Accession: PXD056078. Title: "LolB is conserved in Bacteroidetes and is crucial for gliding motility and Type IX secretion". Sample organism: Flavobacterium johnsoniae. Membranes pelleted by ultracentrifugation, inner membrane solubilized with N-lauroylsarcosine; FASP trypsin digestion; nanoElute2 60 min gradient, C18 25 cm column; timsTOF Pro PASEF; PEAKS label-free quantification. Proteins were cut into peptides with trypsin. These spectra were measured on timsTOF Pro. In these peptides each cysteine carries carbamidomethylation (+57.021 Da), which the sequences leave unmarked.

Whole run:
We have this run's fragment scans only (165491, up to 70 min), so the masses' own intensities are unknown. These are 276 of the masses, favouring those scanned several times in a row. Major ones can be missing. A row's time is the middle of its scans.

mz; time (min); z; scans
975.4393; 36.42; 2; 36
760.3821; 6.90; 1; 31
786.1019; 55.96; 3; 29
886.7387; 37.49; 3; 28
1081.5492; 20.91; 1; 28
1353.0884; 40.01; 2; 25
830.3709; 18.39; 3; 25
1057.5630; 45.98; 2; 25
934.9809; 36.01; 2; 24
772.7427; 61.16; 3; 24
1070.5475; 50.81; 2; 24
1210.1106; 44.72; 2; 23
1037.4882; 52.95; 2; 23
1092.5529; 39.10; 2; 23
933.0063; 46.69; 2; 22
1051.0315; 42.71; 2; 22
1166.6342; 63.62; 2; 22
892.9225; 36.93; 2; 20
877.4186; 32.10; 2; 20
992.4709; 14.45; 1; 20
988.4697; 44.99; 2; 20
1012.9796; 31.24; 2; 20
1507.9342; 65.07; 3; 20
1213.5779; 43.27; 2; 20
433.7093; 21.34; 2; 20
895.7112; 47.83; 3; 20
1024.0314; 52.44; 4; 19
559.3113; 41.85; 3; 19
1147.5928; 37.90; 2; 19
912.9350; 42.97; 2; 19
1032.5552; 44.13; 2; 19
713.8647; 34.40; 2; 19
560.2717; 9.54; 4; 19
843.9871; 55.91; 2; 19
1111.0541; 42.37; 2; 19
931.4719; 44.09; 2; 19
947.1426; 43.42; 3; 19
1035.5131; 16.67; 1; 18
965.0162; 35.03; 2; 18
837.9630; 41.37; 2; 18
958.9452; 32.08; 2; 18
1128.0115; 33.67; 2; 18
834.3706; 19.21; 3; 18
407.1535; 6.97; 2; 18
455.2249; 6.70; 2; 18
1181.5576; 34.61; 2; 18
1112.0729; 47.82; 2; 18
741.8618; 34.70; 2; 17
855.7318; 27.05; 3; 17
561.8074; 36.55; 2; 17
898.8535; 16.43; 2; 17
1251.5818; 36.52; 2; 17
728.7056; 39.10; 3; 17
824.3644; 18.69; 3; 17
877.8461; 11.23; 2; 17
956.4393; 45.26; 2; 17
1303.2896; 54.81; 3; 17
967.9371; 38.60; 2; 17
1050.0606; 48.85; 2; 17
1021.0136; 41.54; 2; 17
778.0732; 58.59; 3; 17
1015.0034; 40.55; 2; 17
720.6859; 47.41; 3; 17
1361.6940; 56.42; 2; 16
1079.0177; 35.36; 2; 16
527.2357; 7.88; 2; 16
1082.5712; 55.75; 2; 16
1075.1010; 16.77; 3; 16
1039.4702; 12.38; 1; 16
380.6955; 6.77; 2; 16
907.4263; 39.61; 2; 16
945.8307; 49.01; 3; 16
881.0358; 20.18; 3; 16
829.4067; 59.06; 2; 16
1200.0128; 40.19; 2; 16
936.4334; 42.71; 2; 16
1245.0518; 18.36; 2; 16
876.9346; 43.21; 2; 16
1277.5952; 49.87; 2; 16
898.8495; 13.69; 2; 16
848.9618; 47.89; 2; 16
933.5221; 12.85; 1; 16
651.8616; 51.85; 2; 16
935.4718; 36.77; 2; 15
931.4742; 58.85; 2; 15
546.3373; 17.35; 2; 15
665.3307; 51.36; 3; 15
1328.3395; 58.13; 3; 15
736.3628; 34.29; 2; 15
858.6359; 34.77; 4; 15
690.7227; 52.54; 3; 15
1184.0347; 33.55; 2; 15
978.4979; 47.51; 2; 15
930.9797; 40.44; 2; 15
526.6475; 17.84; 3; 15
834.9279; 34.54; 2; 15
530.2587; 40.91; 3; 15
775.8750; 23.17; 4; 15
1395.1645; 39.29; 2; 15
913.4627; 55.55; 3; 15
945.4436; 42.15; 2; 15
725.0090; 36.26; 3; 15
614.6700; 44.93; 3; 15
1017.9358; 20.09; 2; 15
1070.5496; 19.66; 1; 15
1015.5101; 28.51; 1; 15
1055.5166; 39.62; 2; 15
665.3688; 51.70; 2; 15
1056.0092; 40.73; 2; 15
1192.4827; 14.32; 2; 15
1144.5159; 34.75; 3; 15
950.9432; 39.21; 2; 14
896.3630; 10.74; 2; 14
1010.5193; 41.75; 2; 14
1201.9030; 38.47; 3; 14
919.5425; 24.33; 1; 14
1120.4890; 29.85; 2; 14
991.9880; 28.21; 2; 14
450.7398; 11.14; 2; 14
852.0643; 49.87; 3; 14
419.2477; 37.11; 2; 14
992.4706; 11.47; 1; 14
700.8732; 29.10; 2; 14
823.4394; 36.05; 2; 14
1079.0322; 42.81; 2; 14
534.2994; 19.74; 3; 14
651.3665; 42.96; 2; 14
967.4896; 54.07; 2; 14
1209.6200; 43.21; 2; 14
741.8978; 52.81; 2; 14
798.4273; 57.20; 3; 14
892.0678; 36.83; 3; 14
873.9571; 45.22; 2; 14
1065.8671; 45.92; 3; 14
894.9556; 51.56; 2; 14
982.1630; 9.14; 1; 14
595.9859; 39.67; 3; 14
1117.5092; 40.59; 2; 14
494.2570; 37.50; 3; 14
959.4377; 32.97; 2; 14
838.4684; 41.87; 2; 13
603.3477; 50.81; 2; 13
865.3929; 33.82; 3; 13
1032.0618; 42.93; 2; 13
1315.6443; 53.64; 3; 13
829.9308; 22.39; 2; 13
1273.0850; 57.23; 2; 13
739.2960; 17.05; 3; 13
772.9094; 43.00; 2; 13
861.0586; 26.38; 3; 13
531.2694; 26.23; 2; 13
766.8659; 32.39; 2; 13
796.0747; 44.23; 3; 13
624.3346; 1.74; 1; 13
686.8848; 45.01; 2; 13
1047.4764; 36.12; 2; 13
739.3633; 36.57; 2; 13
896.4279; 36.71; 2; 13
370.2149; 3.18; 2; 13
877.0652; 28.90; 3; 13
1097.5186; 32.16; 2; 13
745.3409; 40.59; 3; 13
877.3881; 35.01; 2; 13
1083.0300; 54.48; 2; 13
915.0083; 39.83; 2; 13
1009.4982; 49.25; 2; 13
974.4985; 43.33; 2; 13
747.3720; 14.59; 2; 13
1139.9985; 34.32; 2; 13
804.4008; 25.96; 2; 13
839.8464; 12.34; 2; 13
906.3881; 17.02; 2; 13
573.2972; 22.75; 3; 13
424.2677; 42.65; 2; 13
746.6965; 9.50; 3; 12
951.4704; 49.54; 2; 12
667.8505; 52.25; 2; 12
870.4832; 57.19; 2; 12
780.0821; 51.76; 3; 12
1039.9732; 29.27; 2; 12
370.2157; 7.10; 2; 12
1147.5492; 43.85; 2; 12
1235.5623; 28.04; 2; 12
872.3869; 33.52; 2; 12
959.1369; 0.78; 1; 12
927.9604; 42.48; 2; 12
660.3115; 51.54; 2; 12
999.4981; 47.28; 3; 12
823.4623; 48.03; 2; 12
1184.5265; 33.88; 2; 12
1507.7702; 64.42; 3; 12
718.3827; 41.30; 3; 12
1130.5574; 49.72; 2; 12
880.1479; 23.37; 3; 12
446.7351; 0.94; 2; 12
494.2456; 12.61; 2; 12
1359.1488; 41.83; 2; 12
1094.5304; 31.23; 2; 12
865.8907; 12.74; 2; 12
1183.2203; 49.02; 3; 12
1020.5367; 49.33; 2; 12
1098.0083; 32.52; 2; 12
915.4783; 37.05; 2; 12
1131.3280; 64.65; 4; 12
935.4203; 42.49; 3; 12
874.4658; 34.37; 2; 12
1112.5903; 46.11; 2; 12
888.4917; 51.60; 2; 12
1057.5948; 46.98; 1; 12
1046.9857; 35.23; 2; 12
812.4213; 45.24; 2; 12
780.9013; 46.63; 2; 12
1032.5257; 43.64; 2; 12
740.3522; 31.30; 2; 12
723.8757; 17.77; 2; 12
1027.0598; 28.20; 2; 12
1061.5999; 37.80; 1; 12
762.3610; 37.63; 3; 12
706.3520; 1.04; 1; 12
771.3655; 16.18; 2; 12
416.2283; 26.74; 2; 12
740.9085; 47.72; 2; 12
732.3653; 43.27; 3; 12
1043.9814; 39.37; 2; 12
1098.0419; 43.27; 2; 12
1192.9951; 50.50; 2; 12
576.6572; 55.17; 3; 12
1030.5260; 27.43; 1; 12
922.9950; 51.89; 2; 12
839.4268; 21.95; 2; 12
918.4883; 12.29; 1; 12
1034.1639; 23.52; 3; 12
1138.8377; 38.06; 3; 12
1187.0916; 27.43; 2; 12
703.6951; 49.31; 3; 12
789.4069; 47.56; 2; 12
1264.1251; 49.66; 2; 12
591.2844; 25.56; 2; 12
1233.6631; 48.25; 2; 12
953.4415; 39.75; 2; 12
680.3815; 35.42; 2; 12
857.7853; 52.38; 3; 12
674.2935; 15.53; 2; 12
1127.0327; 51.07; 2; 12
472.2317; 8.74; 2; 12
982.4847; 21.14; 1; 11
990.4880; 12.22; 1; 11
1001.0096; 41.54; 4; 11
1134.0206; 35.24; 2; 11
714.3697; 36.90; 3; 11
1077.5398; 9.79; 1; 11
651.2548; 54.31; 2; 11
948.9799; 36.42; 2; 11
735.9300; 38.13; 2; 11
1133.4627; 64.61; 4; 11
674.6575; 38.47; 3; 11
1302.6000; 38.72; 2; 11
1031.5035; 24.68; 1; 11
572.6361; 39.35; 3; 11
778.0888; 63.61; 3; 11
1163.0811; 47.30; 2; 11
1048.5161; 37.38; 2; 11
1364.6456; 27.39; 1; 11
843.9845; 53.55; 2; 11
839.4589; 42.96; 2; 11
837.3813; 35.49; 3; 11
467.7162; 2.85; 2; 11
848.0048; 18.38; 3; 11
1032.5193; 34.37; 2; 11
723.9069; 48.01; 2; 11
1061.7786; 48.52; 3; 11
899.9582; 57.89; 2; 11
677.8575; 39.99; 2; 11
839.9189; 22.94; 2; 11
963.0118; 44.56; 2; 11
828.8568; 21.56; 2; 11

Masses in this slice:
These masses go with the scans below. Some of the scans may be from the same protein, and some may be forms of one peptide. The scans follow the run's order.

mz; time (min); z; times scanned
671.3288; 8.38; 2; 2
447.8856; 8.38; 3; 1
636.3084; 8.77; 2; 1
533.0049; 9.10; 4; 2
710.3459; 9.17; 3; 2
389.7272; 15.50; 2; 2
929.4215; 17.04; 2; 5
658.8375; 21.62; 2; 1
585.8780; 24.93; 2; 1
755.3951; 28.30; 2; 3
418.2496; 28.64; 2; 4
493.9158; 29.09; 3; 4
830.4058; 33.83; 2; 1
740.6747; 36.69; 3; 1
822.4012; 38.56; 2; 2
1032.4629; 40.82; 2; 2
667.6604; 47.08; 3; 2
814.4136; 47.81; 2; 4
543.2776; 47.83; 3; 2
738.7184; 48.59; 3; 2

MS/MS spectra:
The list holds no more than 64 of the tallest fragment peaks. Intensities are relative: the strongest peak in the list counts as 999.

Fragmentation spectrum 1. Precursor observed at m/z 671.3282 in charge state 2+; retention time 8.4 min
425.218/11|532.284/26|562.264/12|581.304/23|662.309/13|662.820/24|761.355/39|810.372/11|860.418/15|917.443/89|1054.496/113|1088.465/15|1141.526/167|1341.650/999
Assignments: 532.28 -> y5, 761.36 -> y7 +ND, 860.42 -> y8 +V, 917.44 -> y9 +G, 1054.50 -> y10 +H, 1141.53 -> y11 +S, 425.22 -> b4, 581.30 -> b6 +GV, 810.37 -> b8 +ND, 562.26 -> y11-H2O++, 662.82 -> precursor-NH3++, 1341.65 -> precursor
Putative peptide: TVSHGVNDAQGTR
How sure: 99%
Protein: Cytochrome c peroxidase (SAMN05444388_102589, A0A1M6WM85)

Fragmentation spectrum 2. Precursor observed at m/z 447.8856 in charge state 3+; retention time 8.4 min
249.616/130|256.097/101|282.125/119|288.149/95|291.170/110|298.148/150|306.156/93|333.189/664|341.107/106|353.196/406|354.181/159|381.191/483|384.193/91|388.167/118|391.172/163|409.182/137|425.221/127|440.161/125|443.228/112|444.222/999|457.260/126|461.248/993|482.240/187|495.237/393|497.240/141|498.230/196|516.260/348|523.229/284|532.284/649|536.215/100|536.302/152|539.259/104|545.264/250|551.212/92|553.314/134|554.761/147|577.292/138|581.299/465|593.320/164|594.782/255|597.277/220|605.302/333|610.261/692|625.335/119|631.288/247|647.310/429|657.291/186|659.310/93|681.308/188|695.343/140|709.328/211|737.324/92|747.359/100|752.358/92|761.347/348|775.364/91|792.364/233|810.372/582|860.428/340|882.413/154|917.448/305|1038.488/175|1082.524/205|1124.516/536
The same neutral mass as scan 1, in a different charge state and at about the same time. Recurring here: that scan's b4, b6, b8, y5, y7, y8 and y9.
Assignments: 333.19 -> y3 +GTR, 461.25 -> y4 +Q, 532.28 -> y5 +A, 647.31 -> y6 +D, 761.35 -> y7 +N, 860.43 -> y8 +V, 917.45 -> y9 +G, 425.22 -> b4, 482.24 -> b5 +G, 581.30 -> b6 +V, 695.34 -> b7 +N, 810.37 -> b8 +D, 443.23 -> y4-H2O, 444.22 -> y4-NH3, 1124.52 -> y11-NH3, 792.36 -> b8-H2O, 553.31 -> a6, 381.19 -> int. VSHG
Putative peptide: TVSHGVNDAQGTR
How sure: 99%
Protein: Cytochrome c peroxidase (SAMN05444388_102589, A0A1M6WM85)

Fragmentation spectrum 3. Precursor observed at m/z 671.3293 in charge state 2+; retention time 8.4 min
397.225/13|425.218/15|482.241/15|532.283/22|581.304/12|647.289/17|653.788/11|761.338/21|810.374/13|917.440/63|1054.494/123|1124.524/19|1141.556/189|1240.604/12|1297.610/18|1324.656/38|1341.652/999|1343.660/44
Same precursor as scan 1 and at about the same time. Shared peaks include scan 1's b4, b6, b8, y5, y9 and y10.
Assignments: 532.28 -> y5, 917.44 -> y9, 1054.49 -> y10 +H, 1141.56 -> y11 +S, 1240.60 -> y12 +V, 425.22 -> b4, 482.24 -> b5 +G, 581.30 -> b6 +V, 810.37 -> b8 +ND, 1124.52 -> y11-NH3, 1341.65 -> precursor
Putative peptide: TVSHGVNDAQGTR
How sure: 99%
Protein: Cytochrome c peroxidase (SAMN05444388_102589, A0A1M6WM85)

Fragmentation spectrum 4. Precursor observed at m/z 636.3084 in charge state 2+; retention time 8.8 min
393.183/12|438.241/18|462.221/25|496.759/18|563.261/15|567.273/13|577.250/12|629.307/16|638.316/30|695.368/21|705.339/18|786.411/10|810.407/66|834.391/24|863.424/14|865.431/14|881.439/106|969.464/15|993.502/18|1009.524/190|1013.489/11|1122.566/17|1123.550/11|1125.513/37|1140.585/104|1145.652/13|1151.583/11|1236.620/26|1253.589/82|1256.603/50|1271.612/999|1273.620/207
Assignments: 438.24 -> y3 +YQK, 567.27 -> y4 +E, 695.37 -> y5 +K, 810.41 -> y6 +D, 881.44 -> y7 +A, 1009.52 -> y8 +K, 1140.59 -> y9 +M, 462.22 -> b4, 577.25 -> b5 +D, 705.34 -> b6 +K, 834.39 -> b7 +E, 1125.51 -> b9 +YQ, 563.26 -> b9++, 863.42 -> y7-H2O, 496.76 -> y8-NH3++, 1122.57 -> y9-H2O, 1123.55 -> y9-NH3, 1271.61 -> precursor
Putative peptide: MMKADKEYQK
How sure: 99%
Protein: Cytochrome c peroxidase (SAMN05444388_102589, A0A1M6WM85)

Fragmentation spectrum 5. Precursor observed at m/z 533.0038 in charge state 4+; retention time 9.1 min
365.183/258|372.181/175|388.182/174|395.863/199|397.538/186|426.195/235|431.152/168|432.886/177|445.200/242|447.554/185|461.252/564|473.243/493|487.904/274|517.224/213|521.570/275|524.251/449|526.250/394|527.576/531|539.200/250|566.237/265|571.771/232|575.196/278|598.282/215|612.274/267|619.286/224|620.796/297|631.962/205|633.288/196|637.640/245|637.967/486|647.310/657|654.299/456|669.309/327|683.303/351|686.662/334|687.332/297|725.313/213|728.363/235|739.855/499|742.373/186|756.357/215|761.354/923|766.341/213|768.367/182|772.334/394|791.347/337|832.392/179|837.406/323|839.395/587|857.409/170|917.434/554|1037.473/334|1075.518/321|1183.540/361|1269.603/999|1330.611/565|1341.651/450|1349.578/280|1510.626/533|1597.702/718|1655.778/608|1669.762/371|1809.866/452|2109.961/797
Relative to scan 3, the neutral mass is about 787.34 Da heavier. Shared peaks include scan 3's y9. Shifted by that mass: that scan's b5 to 1269.60 (b12 here), b8 to 1597.70 (b15 here).
Assignments: 461.25 -> y4, 647.31 -> y6 +DA, 761.35 -> y7 +N, 917.43 -> y9 +GV, 620.80 -> y12++ +VSH, 1341.65 -> y13 +T, 739.86 -> y14++ +H, 768.37 -> y15++ +G, 1809.87 -> y17 +HH, 637.64 -> y18+++ +T, 686.66 -> y19+++ +F, 445.20 -> b8++, 1075.52 -> b10 +VS, 1269.60 -> b12 +HG, 1597.70 -> b15 +VND, 372.18 -> y7-H2O++, 1037.47 -> y10-NH3, 1655.78 -> y16-NH3, 633.29 -> b6-H2O
Putative peptide: AFTHHGHTVSHGVNDAQGTR
How sure: 99%
Protein: Cytochrome c peroxidase (SAMN05444388_102589, A0A1M6WM85)

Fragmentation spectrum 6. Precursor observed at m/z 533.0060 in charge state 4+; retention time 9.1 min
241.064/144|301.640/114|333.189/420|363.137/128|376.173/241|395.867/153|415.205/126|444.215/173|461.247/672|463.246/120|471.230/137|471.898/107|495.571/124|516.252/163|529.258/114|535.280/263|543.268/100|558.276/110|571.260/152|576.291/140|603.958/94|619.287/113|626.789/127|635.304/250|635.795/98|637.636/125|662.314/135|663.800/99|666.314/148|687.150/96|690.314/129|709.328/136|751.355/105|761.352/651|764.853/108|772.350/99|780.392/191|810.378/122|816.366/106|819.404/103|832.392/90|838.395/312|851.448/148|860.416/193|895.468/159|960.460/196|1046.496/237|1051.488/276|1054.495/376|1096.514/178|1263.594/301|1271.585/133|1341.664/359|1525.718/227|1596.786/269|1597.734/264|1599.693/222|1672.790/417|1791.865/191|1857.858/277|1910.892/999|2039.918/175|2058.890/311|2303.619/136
The same precursor as scan 5 and at about the same time. The peaks in common include scan 5's b15, y4, y7, y13 and y18+++.
Assignments: 333.19 -> y3 +GTR, 461.25 -> y4 +Q, 761.35 -> y7 +NDA, 860.42 -> y8 +V, 1054.50 -> y10 +HG, 571.26 -> y11++ +S, 1341.66 -> y13 +TV, 1672.79 -> y16 +HGH, 558.28 -> y16+++, 603.96 -> y17+++ +H, 1910.89 -> y18 +T, 637.64 -> y18+++, 635.30 -> b12++, 1597.73 -> b15 +VND, 444.22 -> y4-NH3, 662.31 -> y13-H2O++, 1791.87 -> y17-H2O, 2039.92 -> y19-H2O, 529.26 -> b10-H2O++, 376.17 -> int. THH
Putative peptide: AFTHHGHTVSHGVNDAQGTR
How sure: 99%
Protein: Cytochrome c peroxidase (SAMN05444388_102589, A0A1M6WM85)

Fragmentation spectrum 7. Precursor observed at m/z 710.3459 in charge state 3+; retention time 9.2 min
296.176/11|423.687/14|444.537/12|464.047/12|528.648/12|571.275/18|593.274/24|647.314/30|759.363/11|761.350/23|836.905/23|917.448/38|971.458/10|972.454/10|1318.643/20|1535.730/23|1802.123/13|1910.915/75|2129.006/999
Same neutral mass as scan 5, in a different charge state and at about the same time. Recurring here: scan 5's y6, y7 and y9.
Assignments: 647.31 -> y6, 761.35 -> y7 +N, 917.45 -> y9 +GV, 571.28 -> y11++ +SH, 1535.73 -> y15, 836.91 -> y16++ +H, 1910.92 -> y18 +TH, 759.36 -> y15-H2O++, 2129.01 -> precursor
Putative peptide: AFTHHGHTVSHGVNDAQGTR
How sure: 90%
Protein: Cytochrome c peroxidase (SAMN05444388_102589, A0A1M6WM85)

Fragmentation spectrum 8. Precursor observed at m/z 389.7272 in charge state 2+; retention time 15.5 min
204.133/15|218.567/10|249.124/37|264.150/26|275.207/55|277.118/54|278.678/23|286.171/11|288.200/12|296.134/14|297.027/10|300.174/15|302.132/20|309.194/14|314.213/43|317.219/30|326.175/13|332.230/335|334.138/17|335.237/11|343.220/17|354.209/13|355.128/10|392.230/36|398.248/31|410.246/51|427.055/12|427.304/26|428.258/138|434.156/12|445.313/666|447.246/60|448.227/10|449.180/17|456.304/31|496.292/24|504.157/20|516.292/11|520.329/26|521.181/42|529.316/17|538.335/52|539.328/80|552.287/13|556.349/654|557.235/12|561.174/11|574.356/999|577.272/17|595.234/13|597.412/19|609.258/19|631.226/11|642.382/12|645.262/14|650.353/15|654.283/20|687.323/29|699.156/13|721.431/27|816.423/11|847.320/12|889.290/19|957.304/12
Assignments: 275.21 -> y2 +KK, 332.23 -> y3 +G, 445.31 -> y4 +L, 574.36 -> y5 +E, 721.43 -> y6 +F, 334.14 -> b3 +GFE, 427.30 -> y4-H2O, 556.35 -> y5-H2O, 278.68 -> y5-H2O++, 249.12 -> int. FE-CO, 277.12 -> int. FE
Putative peptide: GFELGKK
How sure: 99%
Protein: Cytochrome c peroxidase (SAMN05444388_102589, A0A1M6WM85)

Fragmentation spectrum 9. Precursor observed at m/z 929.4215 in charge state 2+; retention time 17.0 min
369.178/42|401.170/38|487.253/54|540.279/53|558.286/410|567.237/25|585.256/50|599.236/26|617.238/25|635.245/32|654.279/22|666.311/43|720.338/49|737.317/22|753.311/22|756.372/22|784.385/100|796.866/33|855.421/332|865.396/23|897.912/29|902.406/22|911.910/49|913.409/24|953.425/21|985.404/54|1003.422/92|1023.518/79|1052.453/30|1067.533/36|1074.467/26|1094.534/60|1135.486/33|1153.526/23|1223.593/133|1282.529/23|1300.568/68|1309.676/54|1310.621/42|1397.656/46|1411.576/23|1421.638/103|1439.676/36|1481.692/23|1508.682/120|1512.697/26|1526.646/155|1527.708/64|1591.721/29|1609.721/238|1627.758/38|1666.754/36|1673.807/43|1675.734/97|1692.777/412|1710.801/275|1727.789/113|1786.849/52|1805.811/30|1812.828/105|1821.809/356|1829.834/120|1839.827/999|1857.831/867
Assignments: none
Putative peptide: unknown

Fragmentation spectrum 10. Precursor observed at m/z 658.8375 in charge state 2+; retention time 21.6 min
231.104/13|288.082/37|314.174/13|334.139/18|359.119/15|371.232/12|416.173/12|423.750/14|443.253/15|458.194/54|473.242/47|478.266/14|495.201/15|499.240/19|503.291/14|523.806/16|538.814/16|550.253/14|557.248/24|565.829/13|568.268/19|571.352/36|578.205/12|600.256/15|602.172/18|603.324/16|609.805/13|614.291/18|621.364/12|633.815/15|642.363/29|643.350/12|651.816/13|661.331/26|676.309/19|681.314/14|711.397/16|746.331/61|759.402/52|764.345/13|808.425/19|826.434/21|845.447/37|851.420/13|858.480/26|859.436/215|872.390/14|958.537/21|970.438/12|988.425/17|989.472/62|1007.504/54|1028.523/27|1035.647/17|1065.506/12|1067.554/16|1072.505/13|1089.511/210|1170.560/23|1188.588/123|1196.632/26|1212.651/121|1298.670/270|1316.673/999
Assignments: 473.24 -> y3 +YYK, 746.33 -> y6 +ASD, 859.44 -> y7 +L, 1089.51 -> y9 +TE, 1188.59 -> y10 +V, 571.35 -> b5, 1007.50 -> b9, 1170.56 -> b10 +Y, 970.44 -> y8-H2O, 711.40 -> b7-H2O, 826.43 -> b8-H2O, 1316.67 -> precursor, 314.17 -> int. ELA, 443.25 -> int. VTEL
Putative peptide: KVTELASDYYK
How sure: 99%
Protein: Cytochrome c peroxidase (SAMN05444388_102589, A0A1M6WM85)

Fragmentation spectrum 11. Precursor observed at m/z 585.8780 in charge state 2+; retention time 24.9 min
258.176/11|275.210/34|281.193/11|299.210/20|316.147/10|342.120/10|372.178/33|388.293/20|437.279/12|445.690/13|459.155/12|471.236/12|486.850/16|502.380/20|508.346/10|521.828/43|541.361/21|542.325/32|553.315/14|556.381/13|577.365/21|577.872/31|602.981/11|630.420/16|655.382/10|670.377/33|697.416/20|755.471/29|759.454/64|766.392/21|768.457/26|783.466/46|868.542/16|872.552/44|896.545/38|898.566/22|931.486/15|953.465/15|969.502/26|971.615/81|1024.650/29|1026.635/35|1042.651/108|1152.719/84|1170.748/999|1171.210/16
Assignments: 275.21 -> y2 +KK, 388.29 -> y3 +I, 630.42 -> y5 +EI, 759.45 -> y6 +E, 872.55 -> y7 +L, 971.62 -> y8 +V, 1042.65 -> y9 +A, 521.83 -> y9++, 299.21 -> b3 +KAV, 670.38 -> b6 +LEE, 783.47 -> b7 +I, 896.55 -> b8 +I, 1024.65 -> b9 +K, 281.19 -> b3-H2O, 755.47 -> a7, 577.37 -> precursor-NH3++, 1170.75 -> precursor, 372.18 -> int. LEE
Putative peptide: KAVLEEIIKK
How sure: 99%
Protein: DUF4258 domain-containing protein (SAMN05444388_11075, A0A1M5SPK0)

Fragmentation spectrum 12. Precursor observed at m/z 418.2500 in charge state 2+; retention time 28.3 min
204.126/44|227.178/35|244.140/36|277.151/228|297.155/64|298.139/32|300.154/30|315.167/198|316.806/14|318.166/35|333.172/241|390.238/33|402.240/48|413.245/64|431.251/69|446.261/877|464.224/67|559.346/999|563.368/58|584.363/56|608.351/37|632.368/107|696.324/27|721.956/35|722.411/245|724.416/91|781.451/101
Assignments: 333.17 -> y3 +EGK, 446.26 -> y4 +I, 559.35 -> y5 +I, 722.41 -> y6 +Y, 277.15 -> b2 +LY, 390.24 -> b3 +I, 632.37 -> b5 +IE, 315.17 -> y3-H2O, 300.15 -> int. IEG
Putative peptide: LYIIEGK
How sure: 95%
Protein: DUF4258 domain-containing protein (SAMN05444388_11075, A0A1M5SPK0)

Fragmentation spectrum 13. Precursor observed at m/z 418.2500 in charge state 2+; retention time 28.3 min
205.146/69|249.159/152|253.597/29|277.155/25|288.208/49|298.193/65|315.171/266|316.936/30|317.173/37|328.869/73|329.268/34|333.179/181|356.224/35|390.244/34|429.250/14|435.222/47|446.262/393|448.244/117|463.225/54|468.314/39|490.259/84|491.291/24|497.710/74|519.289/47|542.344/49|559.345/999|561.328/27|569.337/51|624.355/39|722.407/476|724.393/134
Same precursor as scan 12 and at about the same time. The peaks in common include scan 12's b2, b3, y3, y4, y5 and y6.
Assignments: 333.18 -> y3 +EGK, 446.26 -> y4 +I, 559.35 -> y5 +I, 722.41 -> y6 +Y, 277.16 -> b2 +LY, 390.24 -> b3 +I, 315.17 -> y3-H2O, 249.16 -> a2
Putative peptide: LYIIEGK
How sure: 85%
Protein: DUF4258 domain-containing protein (SAMN05444388_11075, A0A1M5SPK0)

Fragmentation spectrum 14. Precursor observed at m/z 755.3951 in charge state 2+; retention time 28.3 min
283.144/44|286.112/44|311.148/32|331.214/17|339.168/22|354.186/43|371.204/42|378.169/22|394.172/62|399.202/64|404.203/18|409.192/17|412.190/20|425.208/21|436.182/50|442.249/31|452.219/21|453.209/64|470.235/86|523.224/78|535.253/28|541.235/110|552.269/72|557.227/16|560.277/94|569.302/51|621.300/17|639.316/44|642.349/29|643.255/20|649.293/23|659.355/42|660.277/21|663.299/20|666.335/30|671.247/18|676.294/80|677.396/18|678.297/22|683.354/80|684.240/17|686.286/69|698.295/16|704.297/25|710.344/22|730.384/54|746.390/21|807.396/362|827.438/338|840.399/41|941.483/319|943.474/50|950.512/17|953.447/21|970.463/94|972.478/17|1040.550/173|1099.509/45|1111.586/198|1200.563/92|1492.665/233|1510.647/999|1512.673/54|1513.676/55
Assignments: 331.21 -> y3 +VGR, 560.28 -> y5 +ND, 659.36 -> y6 +V, 730.38 -> y7 +A, 827.44 -> y8 +P, 941.48 -> y9 +N, 1040.55 -> y10 +V, 1111.59 -> y11 +A, 286.11 -> b3 +NNG, 399.20 -> b4 +L, 470.24 -> b5 +A, 569.30 -> b6 +V, 683.35 -> b7 +N, 950.51 -> b10 +PAV, 452.22 -> b5-H2O, 453.21 -> b5-NH3, 552.27 -> b6-NH3, 371.20 -> a4, 746.39 -> precursor-H2O++
Putative peptide: NNGLAVNPAVNDVGR
How sure: 99%
Protein: Cytochrome c peroxidase (SAMN05444388_102589, A0A1M6WM85)
Another precursor seems to contribute: YFTEYPAGSGQYK, 2+, precursor 755.84. Ions: 412.19 -> b3, 704.30 -> b5, 710.34 -> y7, 807.40 -> y8, 970.46 -> y9, 1099.51 -> y10, 1200.56 -> y11

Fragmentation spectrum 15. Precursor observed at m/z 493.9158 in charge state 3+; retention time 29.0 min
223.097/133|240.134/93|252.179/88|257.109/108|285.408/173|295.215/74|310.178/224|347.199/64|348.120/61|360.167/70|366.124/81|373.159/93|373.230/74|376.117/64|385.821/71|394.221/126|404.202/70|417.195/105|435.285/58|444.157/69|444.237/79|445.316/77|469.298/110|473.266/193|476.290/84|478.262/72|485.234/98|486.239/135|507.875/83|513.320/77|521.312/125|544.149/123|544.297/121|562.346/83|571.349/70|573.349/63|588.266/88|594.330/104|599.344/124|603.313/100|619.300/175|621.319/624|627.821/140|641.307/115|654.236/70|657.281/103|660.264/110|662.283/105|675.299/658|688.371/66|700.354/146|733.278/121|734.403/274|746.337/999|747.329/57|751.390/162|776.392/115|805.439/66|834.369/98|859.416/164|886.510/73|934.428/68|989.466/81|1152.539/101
Relative to scan 10, this peptide measures about 163.07 Da heavier. Shared peaks include that scan's y6 and y7. Shifted by that mass: scan 10's b5 to 734.40 (b6 here).
Assignments: 310.18 -> y2 +YK, 588.27 -> y4 +DY, 675.30 -> y5 +S, 746.34 -> y6 +A, 859.42 -> y7 +L, 621.32 -> b5, 734.40 -> b6 +L, 805.44 -> b7 +A, 657.28 -> y5-H2O, 373.23 -> b3-H2O, 603.31 -> b5-H2O, 394.22 -> b7-H2O++, 1152.54 -> b10-H2O
Putative peptide: YKVTELASDYYK
How sure: 90%
Protein: Cytochrome c peroxidase (SAMN05444388_102589, A0A1M6WM85)

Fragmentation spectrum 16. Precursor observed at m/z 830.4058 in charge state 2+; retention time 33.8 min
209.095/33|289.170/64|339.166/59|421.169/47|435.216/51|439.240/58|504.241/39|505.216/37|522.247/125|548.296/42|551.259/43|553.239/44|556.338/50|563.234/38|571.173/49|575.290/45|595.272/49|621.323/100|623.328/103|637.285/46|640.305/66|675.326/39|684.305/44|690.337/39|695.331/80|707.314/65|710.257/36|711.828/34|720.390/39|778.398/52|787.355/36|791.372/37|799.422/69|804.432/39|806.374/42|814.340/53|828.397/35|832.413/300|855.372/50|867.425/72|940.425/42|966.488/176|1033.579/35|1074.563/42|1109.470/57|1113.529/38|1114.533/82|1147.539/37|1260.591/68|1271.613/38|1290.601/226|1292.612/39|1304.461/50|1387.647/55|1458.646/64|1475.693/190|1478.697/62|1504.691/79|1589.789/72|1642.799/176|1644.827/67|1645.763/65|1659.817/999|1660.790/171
Assignments: 435.22 -> y4, 522.25 -> y5 +S, 621.32 -> y6 +V, 720.39 -> y7 +V, 867.43 -> y8 +M[Oxidation], 966.49 -> y9 +V, 1113.53 -> y10 +M[Oxidation], 1260.59 -> y11 +F, 1475.69 -> y13 +SQ, 940.43 -> b8, 504.24 -> y5-H2O, 505.22 -> y5-NH3, 1458.65 -> y13-NH3, 1074.56 -> b10-CH4SO, 1659.82 -> precursor
Putative peptide: ALSQFM[Oxidation]VM[Oxidation]VVSSNSK
How sure: 99%
Protein: Cytochrome c peroxidase (SAMN05444388_102589, A0A1M6WM85)

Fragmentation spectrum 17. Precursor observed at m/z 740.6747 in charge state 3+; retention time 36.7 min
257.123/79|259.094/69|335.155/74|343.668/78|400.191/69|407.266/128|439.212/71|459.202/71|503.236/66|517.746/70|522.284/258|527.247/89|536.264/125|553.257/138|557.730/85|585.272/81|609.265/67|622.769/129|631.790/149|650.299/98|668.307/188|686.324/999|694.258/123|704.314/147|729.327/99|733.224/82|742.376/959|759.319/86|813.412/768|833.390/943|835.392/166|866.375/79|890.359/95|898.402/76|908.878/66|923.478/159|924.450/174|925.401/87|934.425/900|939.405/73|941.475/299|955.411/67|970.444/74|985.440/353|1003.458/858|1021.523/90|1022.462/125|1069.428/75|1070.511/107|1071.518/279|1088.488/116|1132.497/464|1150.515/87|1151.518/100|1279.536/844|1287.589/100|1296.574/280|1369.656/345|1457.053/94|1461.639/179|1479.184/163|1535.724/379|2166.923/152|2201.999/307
Assignments: 407.27 -> y3 +LFK, 522.28 -> y4 +D, 742.38 -> y6 +GY, 813.41 -> y7 +A, 941.48 -> y8 +Q, 1070.51 -> y9 +E, 400.19 -> b3 +RNE, 585.27 -> b6 +AGG, 686.32 -> b7 +T, 343.67 -> b7++, 833.39 -> b8 +F, 934.43 -> b9 +T, 1150.52 -> b11 +SE, 1279.54 -> b12 +E, 704.31 -> b13++ +Q, 923.48 -> y8-H2O, 924.45 -> y8-NH3, 527.25 -> y9-NH3++, 668.31 -> b7-H2O, 335.16 -> b7-NH3++, 459.20 -> b9-NH3++, 1003.46 -> b10-H2O, 1132.50 -> b11-H2O, 1461.64 -> b14-NH3, 955.41 -> b18-NH3++, 257.12 -> int. QAG, 259.09 -> int. EE, 1151.52 -> b11 M+1
Putative peptide: RNEAGGTFTSEEQAGYDLFK
How sure: 99%
Protein: Cytochrome c peroxidase (SAMN05444388_102589, A0A1M6WM85)

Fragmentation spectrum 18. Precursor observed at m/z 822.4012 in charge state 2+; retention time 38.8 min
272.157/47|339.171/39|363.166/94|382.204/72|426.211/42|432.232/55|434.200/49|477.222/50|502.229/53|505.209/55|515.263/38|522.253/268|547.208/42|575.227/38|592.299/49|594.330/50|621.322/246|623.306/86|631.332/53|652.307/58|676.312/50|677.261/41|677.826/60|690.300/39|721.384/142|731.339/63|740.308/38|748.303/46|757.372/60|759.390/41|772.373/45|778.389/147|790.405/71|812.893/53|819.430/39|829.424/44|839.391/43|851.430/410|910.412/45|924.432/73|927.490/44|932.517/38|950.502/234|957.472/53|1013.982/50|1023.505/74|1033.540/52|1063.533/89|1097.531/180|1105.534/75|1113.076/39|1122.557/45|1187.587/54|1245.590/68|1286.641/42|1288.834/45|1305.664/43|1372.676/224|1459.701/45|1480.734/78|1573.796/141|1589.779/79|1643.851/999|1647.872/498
Compared with scan 16, this peptide measures about 16.01 Da lighter. Shared peaks include scan 16's y5 and y6. Moved by the same mass: that scan's b8 to 924.43, y8 to 851.43, y10 to 1097.53, y13 to 1459.70.
Assignments: 522.25 -> y5, 621.32 -> y6 +V, 851.43 -> y8 +MV, 426.21 -> y8++, 950.50 -> y9 +V, 1097.53 -> y10 +M[Oxidation], 1372.68 -> y12 +QF, 1459.70 -> y13 +S, 272.16 -> b3 +ALS, 924.43 -> b8, 1023.51 -> b9 +V, 1122.56 -> b10 +V, 1033.54 -> y10-CH4SO, 677.83 -> y12-H2O++, 778.39 -> y14-NH3++, 382.20 -> b4-H2O, 676.31 -> b6-H2O, 1105.53 -> b10-NH3, 363.17 -> int. SQF, 477.22 -> int. M[Oxidation]VMV
Putative peptide: ALSQFM[Oxidation]VMVVSSNSK
How sure: 90%
Protein: Cytochrome c peroxidase (SAMN05444388_102589, A0A1M6WM85)

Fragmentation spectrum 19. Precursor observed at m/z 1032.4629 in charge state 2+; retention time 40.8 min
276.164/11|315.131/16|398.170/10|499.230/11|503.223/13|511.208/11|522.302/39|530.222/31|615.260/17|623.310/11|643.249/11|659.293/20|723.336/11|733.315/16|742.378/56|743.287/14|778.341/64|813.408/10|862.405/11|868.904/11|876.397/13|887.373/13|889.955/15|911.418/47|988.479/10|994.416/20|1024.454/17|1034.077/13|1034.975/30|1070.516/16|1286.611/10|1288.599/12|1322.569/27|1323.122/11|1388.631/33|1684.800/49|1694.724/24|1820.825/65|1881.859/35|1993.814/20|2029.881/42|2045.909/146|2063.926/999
Against scan 17, this peptide measures about 156.09 Da lighter. The peaks in common include that scan's y6, y7 and y9. Shifted by that mass: that scan's b7 to 530.22 (b6 here), b9 to 778.34 (b8 here), b11 to 994.42 (b10 here).
Assignments: 522.30 -> y4, 742.38 -> y6 +GY, 813.41 -> y7 +A, 1070.52 -> y9 +EQ, 1286.61 -> y11 +SE, 1820.83 -> y17, 315.13 -> b3 +NEA, 530.22 -> b6 +GGT, 778.34 -> b8 +FT, 994.42 -> b10 +SE, 1322.57 -> b13 +EQA, 2063.93 -> precursor
Putative peptide: NEAGGTFTSEEQAGYDLFK
How sure: 90%
Protein: Cytochrome c peroxidase (SAMN05444388_102589, A0A1M6WM85)

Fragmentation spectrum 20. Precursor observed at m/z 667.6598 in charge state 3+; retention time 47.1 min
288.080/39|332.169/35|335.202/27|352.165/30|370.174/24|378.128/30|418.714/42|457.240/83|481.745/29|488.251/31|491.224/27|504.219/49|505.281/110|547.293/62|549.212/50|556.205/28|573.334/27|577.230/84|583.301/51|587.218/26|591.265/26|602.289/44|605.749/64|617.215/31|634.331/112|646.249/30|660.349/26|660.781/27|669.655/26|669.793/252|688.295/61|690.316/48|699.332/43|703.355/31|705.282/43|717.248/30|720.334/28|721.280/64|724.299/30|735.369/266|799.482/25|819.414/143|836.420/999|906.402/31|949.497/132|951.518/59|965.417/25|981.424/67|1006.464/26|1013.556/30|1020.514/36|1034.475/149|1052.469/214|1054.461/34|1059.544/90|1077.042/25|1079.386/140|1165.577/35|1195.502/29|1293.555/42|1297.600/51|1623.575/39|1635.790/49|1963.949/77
Assignments: 505.28 -> y4, 634.33 -> y5 +E, 735.37 -> y6 +T, 836.42 -> y7 +T, 418.71 -> y7++, 949.50 -> y8 +I, 547.29 -> b5, 981.42 -> b9, 1052.47 -> b10 +A, 488.25 -> y4-NH3, 1059.54 -> y10-H2O, 1635.79 -> y15-H2O, 906.40 -> b8-H2O, 1034.48 -> b10-H2O, 378.13 -> int. FDD
Putative peptide: LFSQAFDDGAITTENMLK
How sure: 90%
Protein: Cytochrome c peroxidase (SAMN05444388_102589, A0A1M6WM85)

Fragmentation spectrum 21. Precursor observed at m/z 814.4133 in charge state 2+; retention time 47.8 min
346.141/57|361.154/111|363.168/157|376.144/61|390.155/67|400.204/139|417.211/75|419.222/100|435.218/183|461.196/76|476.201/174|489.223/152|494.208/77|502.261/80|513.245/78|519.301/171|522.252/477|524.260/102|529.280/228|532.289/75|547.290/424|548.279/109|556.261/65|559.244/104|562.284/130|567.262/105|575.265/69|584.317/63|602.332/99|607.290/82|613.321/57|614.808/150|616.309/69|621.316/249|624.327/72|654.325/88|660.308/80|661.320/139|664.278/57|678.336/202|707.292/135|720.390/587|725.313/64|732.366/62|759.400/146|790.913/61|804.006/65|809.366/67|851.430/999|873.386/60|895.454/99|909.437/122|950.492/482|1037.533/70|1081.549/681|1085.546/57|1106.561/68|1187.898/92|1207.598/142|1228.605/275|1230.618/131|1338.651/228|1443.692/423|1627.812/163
Relative to scan 18, the neutral mass is about 15.98 Da lighter. The peaks in common include that scan's y5, y6, y8 and y9. Shifted by that mass: scan 18's b10 to 1106.56, y10 to 1081.55.
Assignments: 435.22 -> y4, 522.25 -> y5 +S, 621.32 -> y6 +V, 720.39 -> y7 +V, 851.43 -> y8 +M, 950.49 -> y9 +V, 1081.55 -> y10 +M, 1228.61 -> y11 +F, 614.81 -> y11++, 1443.69 -> y13 +SQ, 547.29 -> b5, 678.34 -> b6 +M, 1106.56 -> b10, 417.21 -> y4-H2O, 1338.65 -> y12-H2O, 529.28 -> b5-H2O, 660.31 -> b6-H2O, 759.40 -> b7-H2O, 1627.81 -> precursor, 363.17 -> int. SQF, 376.14 -> int. SSNS, 494.21 -> int. SQFM
Putative peptide: ALSQFMVMVVSSNSK
How sure: 99%
Protein: Cytochrome c peroxidase (SAMN05444388_102589, A0A1M6WM85)

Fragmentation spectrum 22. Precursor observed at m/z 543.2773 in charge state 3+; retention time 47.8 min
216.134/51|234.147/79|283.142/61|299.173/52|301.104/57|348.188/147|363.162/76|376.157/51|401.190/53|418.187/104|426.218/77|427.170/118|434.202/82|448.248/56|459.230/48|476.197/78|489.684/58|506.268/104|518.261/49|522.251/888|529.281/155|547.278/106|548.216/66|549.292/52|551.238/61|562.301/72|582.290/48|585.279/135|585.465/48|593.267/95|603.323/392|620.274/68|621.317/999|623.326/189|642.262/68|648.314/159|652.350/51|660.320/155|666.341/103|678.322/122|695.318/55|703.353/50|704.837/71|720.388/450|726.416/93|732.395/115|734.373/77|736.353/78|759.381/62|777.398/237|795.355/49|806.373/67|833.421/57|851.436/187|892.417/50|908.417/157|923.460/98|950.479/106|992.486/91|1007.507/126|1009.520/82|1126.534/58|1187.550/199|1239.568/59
Same neutral mass as scan 21, at another charge and at about the same time. The peaks in common include that scan's b5, b6, y5, y6, y7, y8 and y9.
Assignments: 234.15 -> y2 +SK, 348.19 -> y3 +N, 522.25 -> y5 +SS, 621.32 -> y6 +V, 720.39 -> y7 +V, 851.44 -> y8 +M, 426.22 -> y8++, 950.48 -> y9 +V, 547.28 -> b5, 678.32 -> b6 +M, 777.40 -> b7 +V, 1007.51 -> b9 +MV, 216.13 -> y2-H2O, 418.19 -> y4-NH3, 703.35 -> y7-NH3, 833.42 -> y8-H2O, 529.28 -> b5-H2O, 660.32 -> b6-H2O, 759.38 -> b7-H2O
Putative peptide: ALSQFMVMVVSSNSK
How sure: 99%
Protein: Cytochrome c peroxidase (SAMN05444388_102589, A0A1M6WM85)

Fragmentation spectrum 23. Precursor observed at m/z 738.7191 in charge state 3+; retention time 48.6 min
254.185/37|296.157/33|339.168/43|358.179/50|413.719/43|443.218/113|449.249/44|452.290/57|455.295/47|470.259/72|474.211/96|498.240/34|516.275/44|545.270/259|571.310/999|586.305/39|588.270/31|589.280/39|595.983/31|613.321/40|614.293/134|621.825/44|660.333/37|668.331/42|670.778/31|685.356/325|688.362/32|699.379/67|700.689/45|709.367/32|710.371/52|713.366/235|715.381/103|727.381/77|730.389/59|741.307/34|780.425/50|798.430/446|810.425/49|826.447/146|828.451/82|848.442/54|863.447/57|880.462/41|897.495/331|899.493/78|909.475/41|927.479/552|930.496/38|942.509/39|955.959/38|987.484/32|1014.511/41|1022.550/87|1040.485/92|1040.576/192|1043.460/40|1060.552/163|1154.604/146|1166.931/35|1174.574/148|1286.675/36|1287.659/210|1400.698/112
Assignments: 571.31 -> y5, 685.36 -> y6 +N, 798.43 -> y7 +L, 927.48 -> y8 +E, 1040.58 -> y9 +I, 1154.60 -> y10 +N, 545.27 -> b5, 713.37 -> b7 +PA, 826.45 -> b8 +L, 897.50 -> b9 +A, 1060.55 -> b10 +Y, 1174.57 -> b11 +N, 1287.66 -> b12 +I, 668.33 -> y6-NH3, 780.43 -> y7-H2O, 909.48 -> y8-H2O, 1022.55 -> y9-H2O, 880.46 -> b9-NH3, 470.26 -> int. NIEL, 614.29 -> int. PSNFPA
Putative peptide: VPSNFPALAYNIELNPPTEK
How sure: 99%
Protein: Cytochrome c peroxidase (SAMN05444388_102589, A0A1M6WM85)

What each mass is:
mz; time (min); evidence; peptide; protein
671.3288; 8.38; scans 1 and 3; TVSHGVNDAQGTR; Cytochrome c peroxidase (A0A1M6WM85)
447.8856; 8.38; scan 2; TVSHGVNDAQGTR; Cytochrome c peroxidase (A0A1M6WM85)
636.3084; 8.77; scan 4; MMKADKEYQK; Cytochrome c peroxidase (A0A1M6WM85)
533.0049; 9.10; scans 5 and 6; AFTHHGHTVSHGVNDAQGTR; Cytochrome c peroxidase (A0A1M6WM85)
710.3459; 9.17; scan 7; AFTHHGHTVSHGVNDAQGTR; Cytochrome c peroxidase (A0A1M6WM85)
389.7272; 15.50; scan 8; GFELGKK; Cytochrome c peroxidase (A0A1M6WM85)
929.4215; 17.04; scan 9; no label; -
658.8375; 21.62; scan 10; KVTELASDYYK; Cytochrome c peroxidase (A0A1M6WM85)
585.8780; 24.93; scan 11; KAVLEEIIKK; DUF4258 domain-containing protein (A0A1M5SPK0)
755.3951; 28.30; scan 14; NNGLAVNPAVNDVGR; Cytochrome c peroxidase (A0A1M6WM85)
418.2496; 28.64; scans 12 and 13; LYIIEGK; DUF4258 domain-containing protein (A0A1M5SPK0)
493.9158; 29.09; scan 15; YKVTELASDYYK; Cytochrome c peroxidase (A0A1M6WM85)
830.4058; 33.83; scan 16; ALSQFM[Oxidation]VM[Oxidation]VVSSNSK; Cytochrome c peroxidase (A0A1M6WM85)
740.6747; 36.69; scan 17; RNEAGGTFTSEEQAGYDLFK; Cytochrome c peroxidase (A0A1M6WM85)
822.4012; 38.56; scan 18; ALSQFM[Oxidation]VMVVSSNSK; Cytochrome c peroxidase (A0A1M6WM85)
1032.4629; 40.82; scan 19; NEAGGTFTSEEQAGYDLFK; Cytochrome c peroxidase (A0A1M6WM85)
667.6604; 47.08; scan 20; LFSQAFDDGAITTENMLK; Cytochrome c peroxidase (A0A1M6WM85)
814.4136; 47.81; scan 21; ALSQFMVMVVSSNSK; Cytochrome c peroxidase (A0A1M6WM85)
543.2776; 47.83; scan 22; ALSQFMVMVVSSNSK; Cytochrome c peroxidase (A0A1M6WM85)
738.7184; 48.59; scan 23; VPSNFPALAYNIELNPPTEK; Cytochrome c peroxidase (A0A1M6WM85)

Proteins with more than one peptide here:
- Scans 1, 2, 3, 4, 5, 6, 7, 8, 10, 14, 15, 16, 17, 18, 19, 20, 21, 22 and 23: 12 peptides of Cytochrome c peroxidase (SAMN05444388_102589, A0A1M6WM85). These scans cover residues 35-61, 85-104, 151-193, 199-218 and 237-263 of its 347 residues.
- Scans 11, 12 and 13: 2 peptides of DUF4258 domain-containing protein (SAMN05444388_11075, A0A1M5SPK0). These scans cover residues 92-98 and 115-124 of its 124 residues.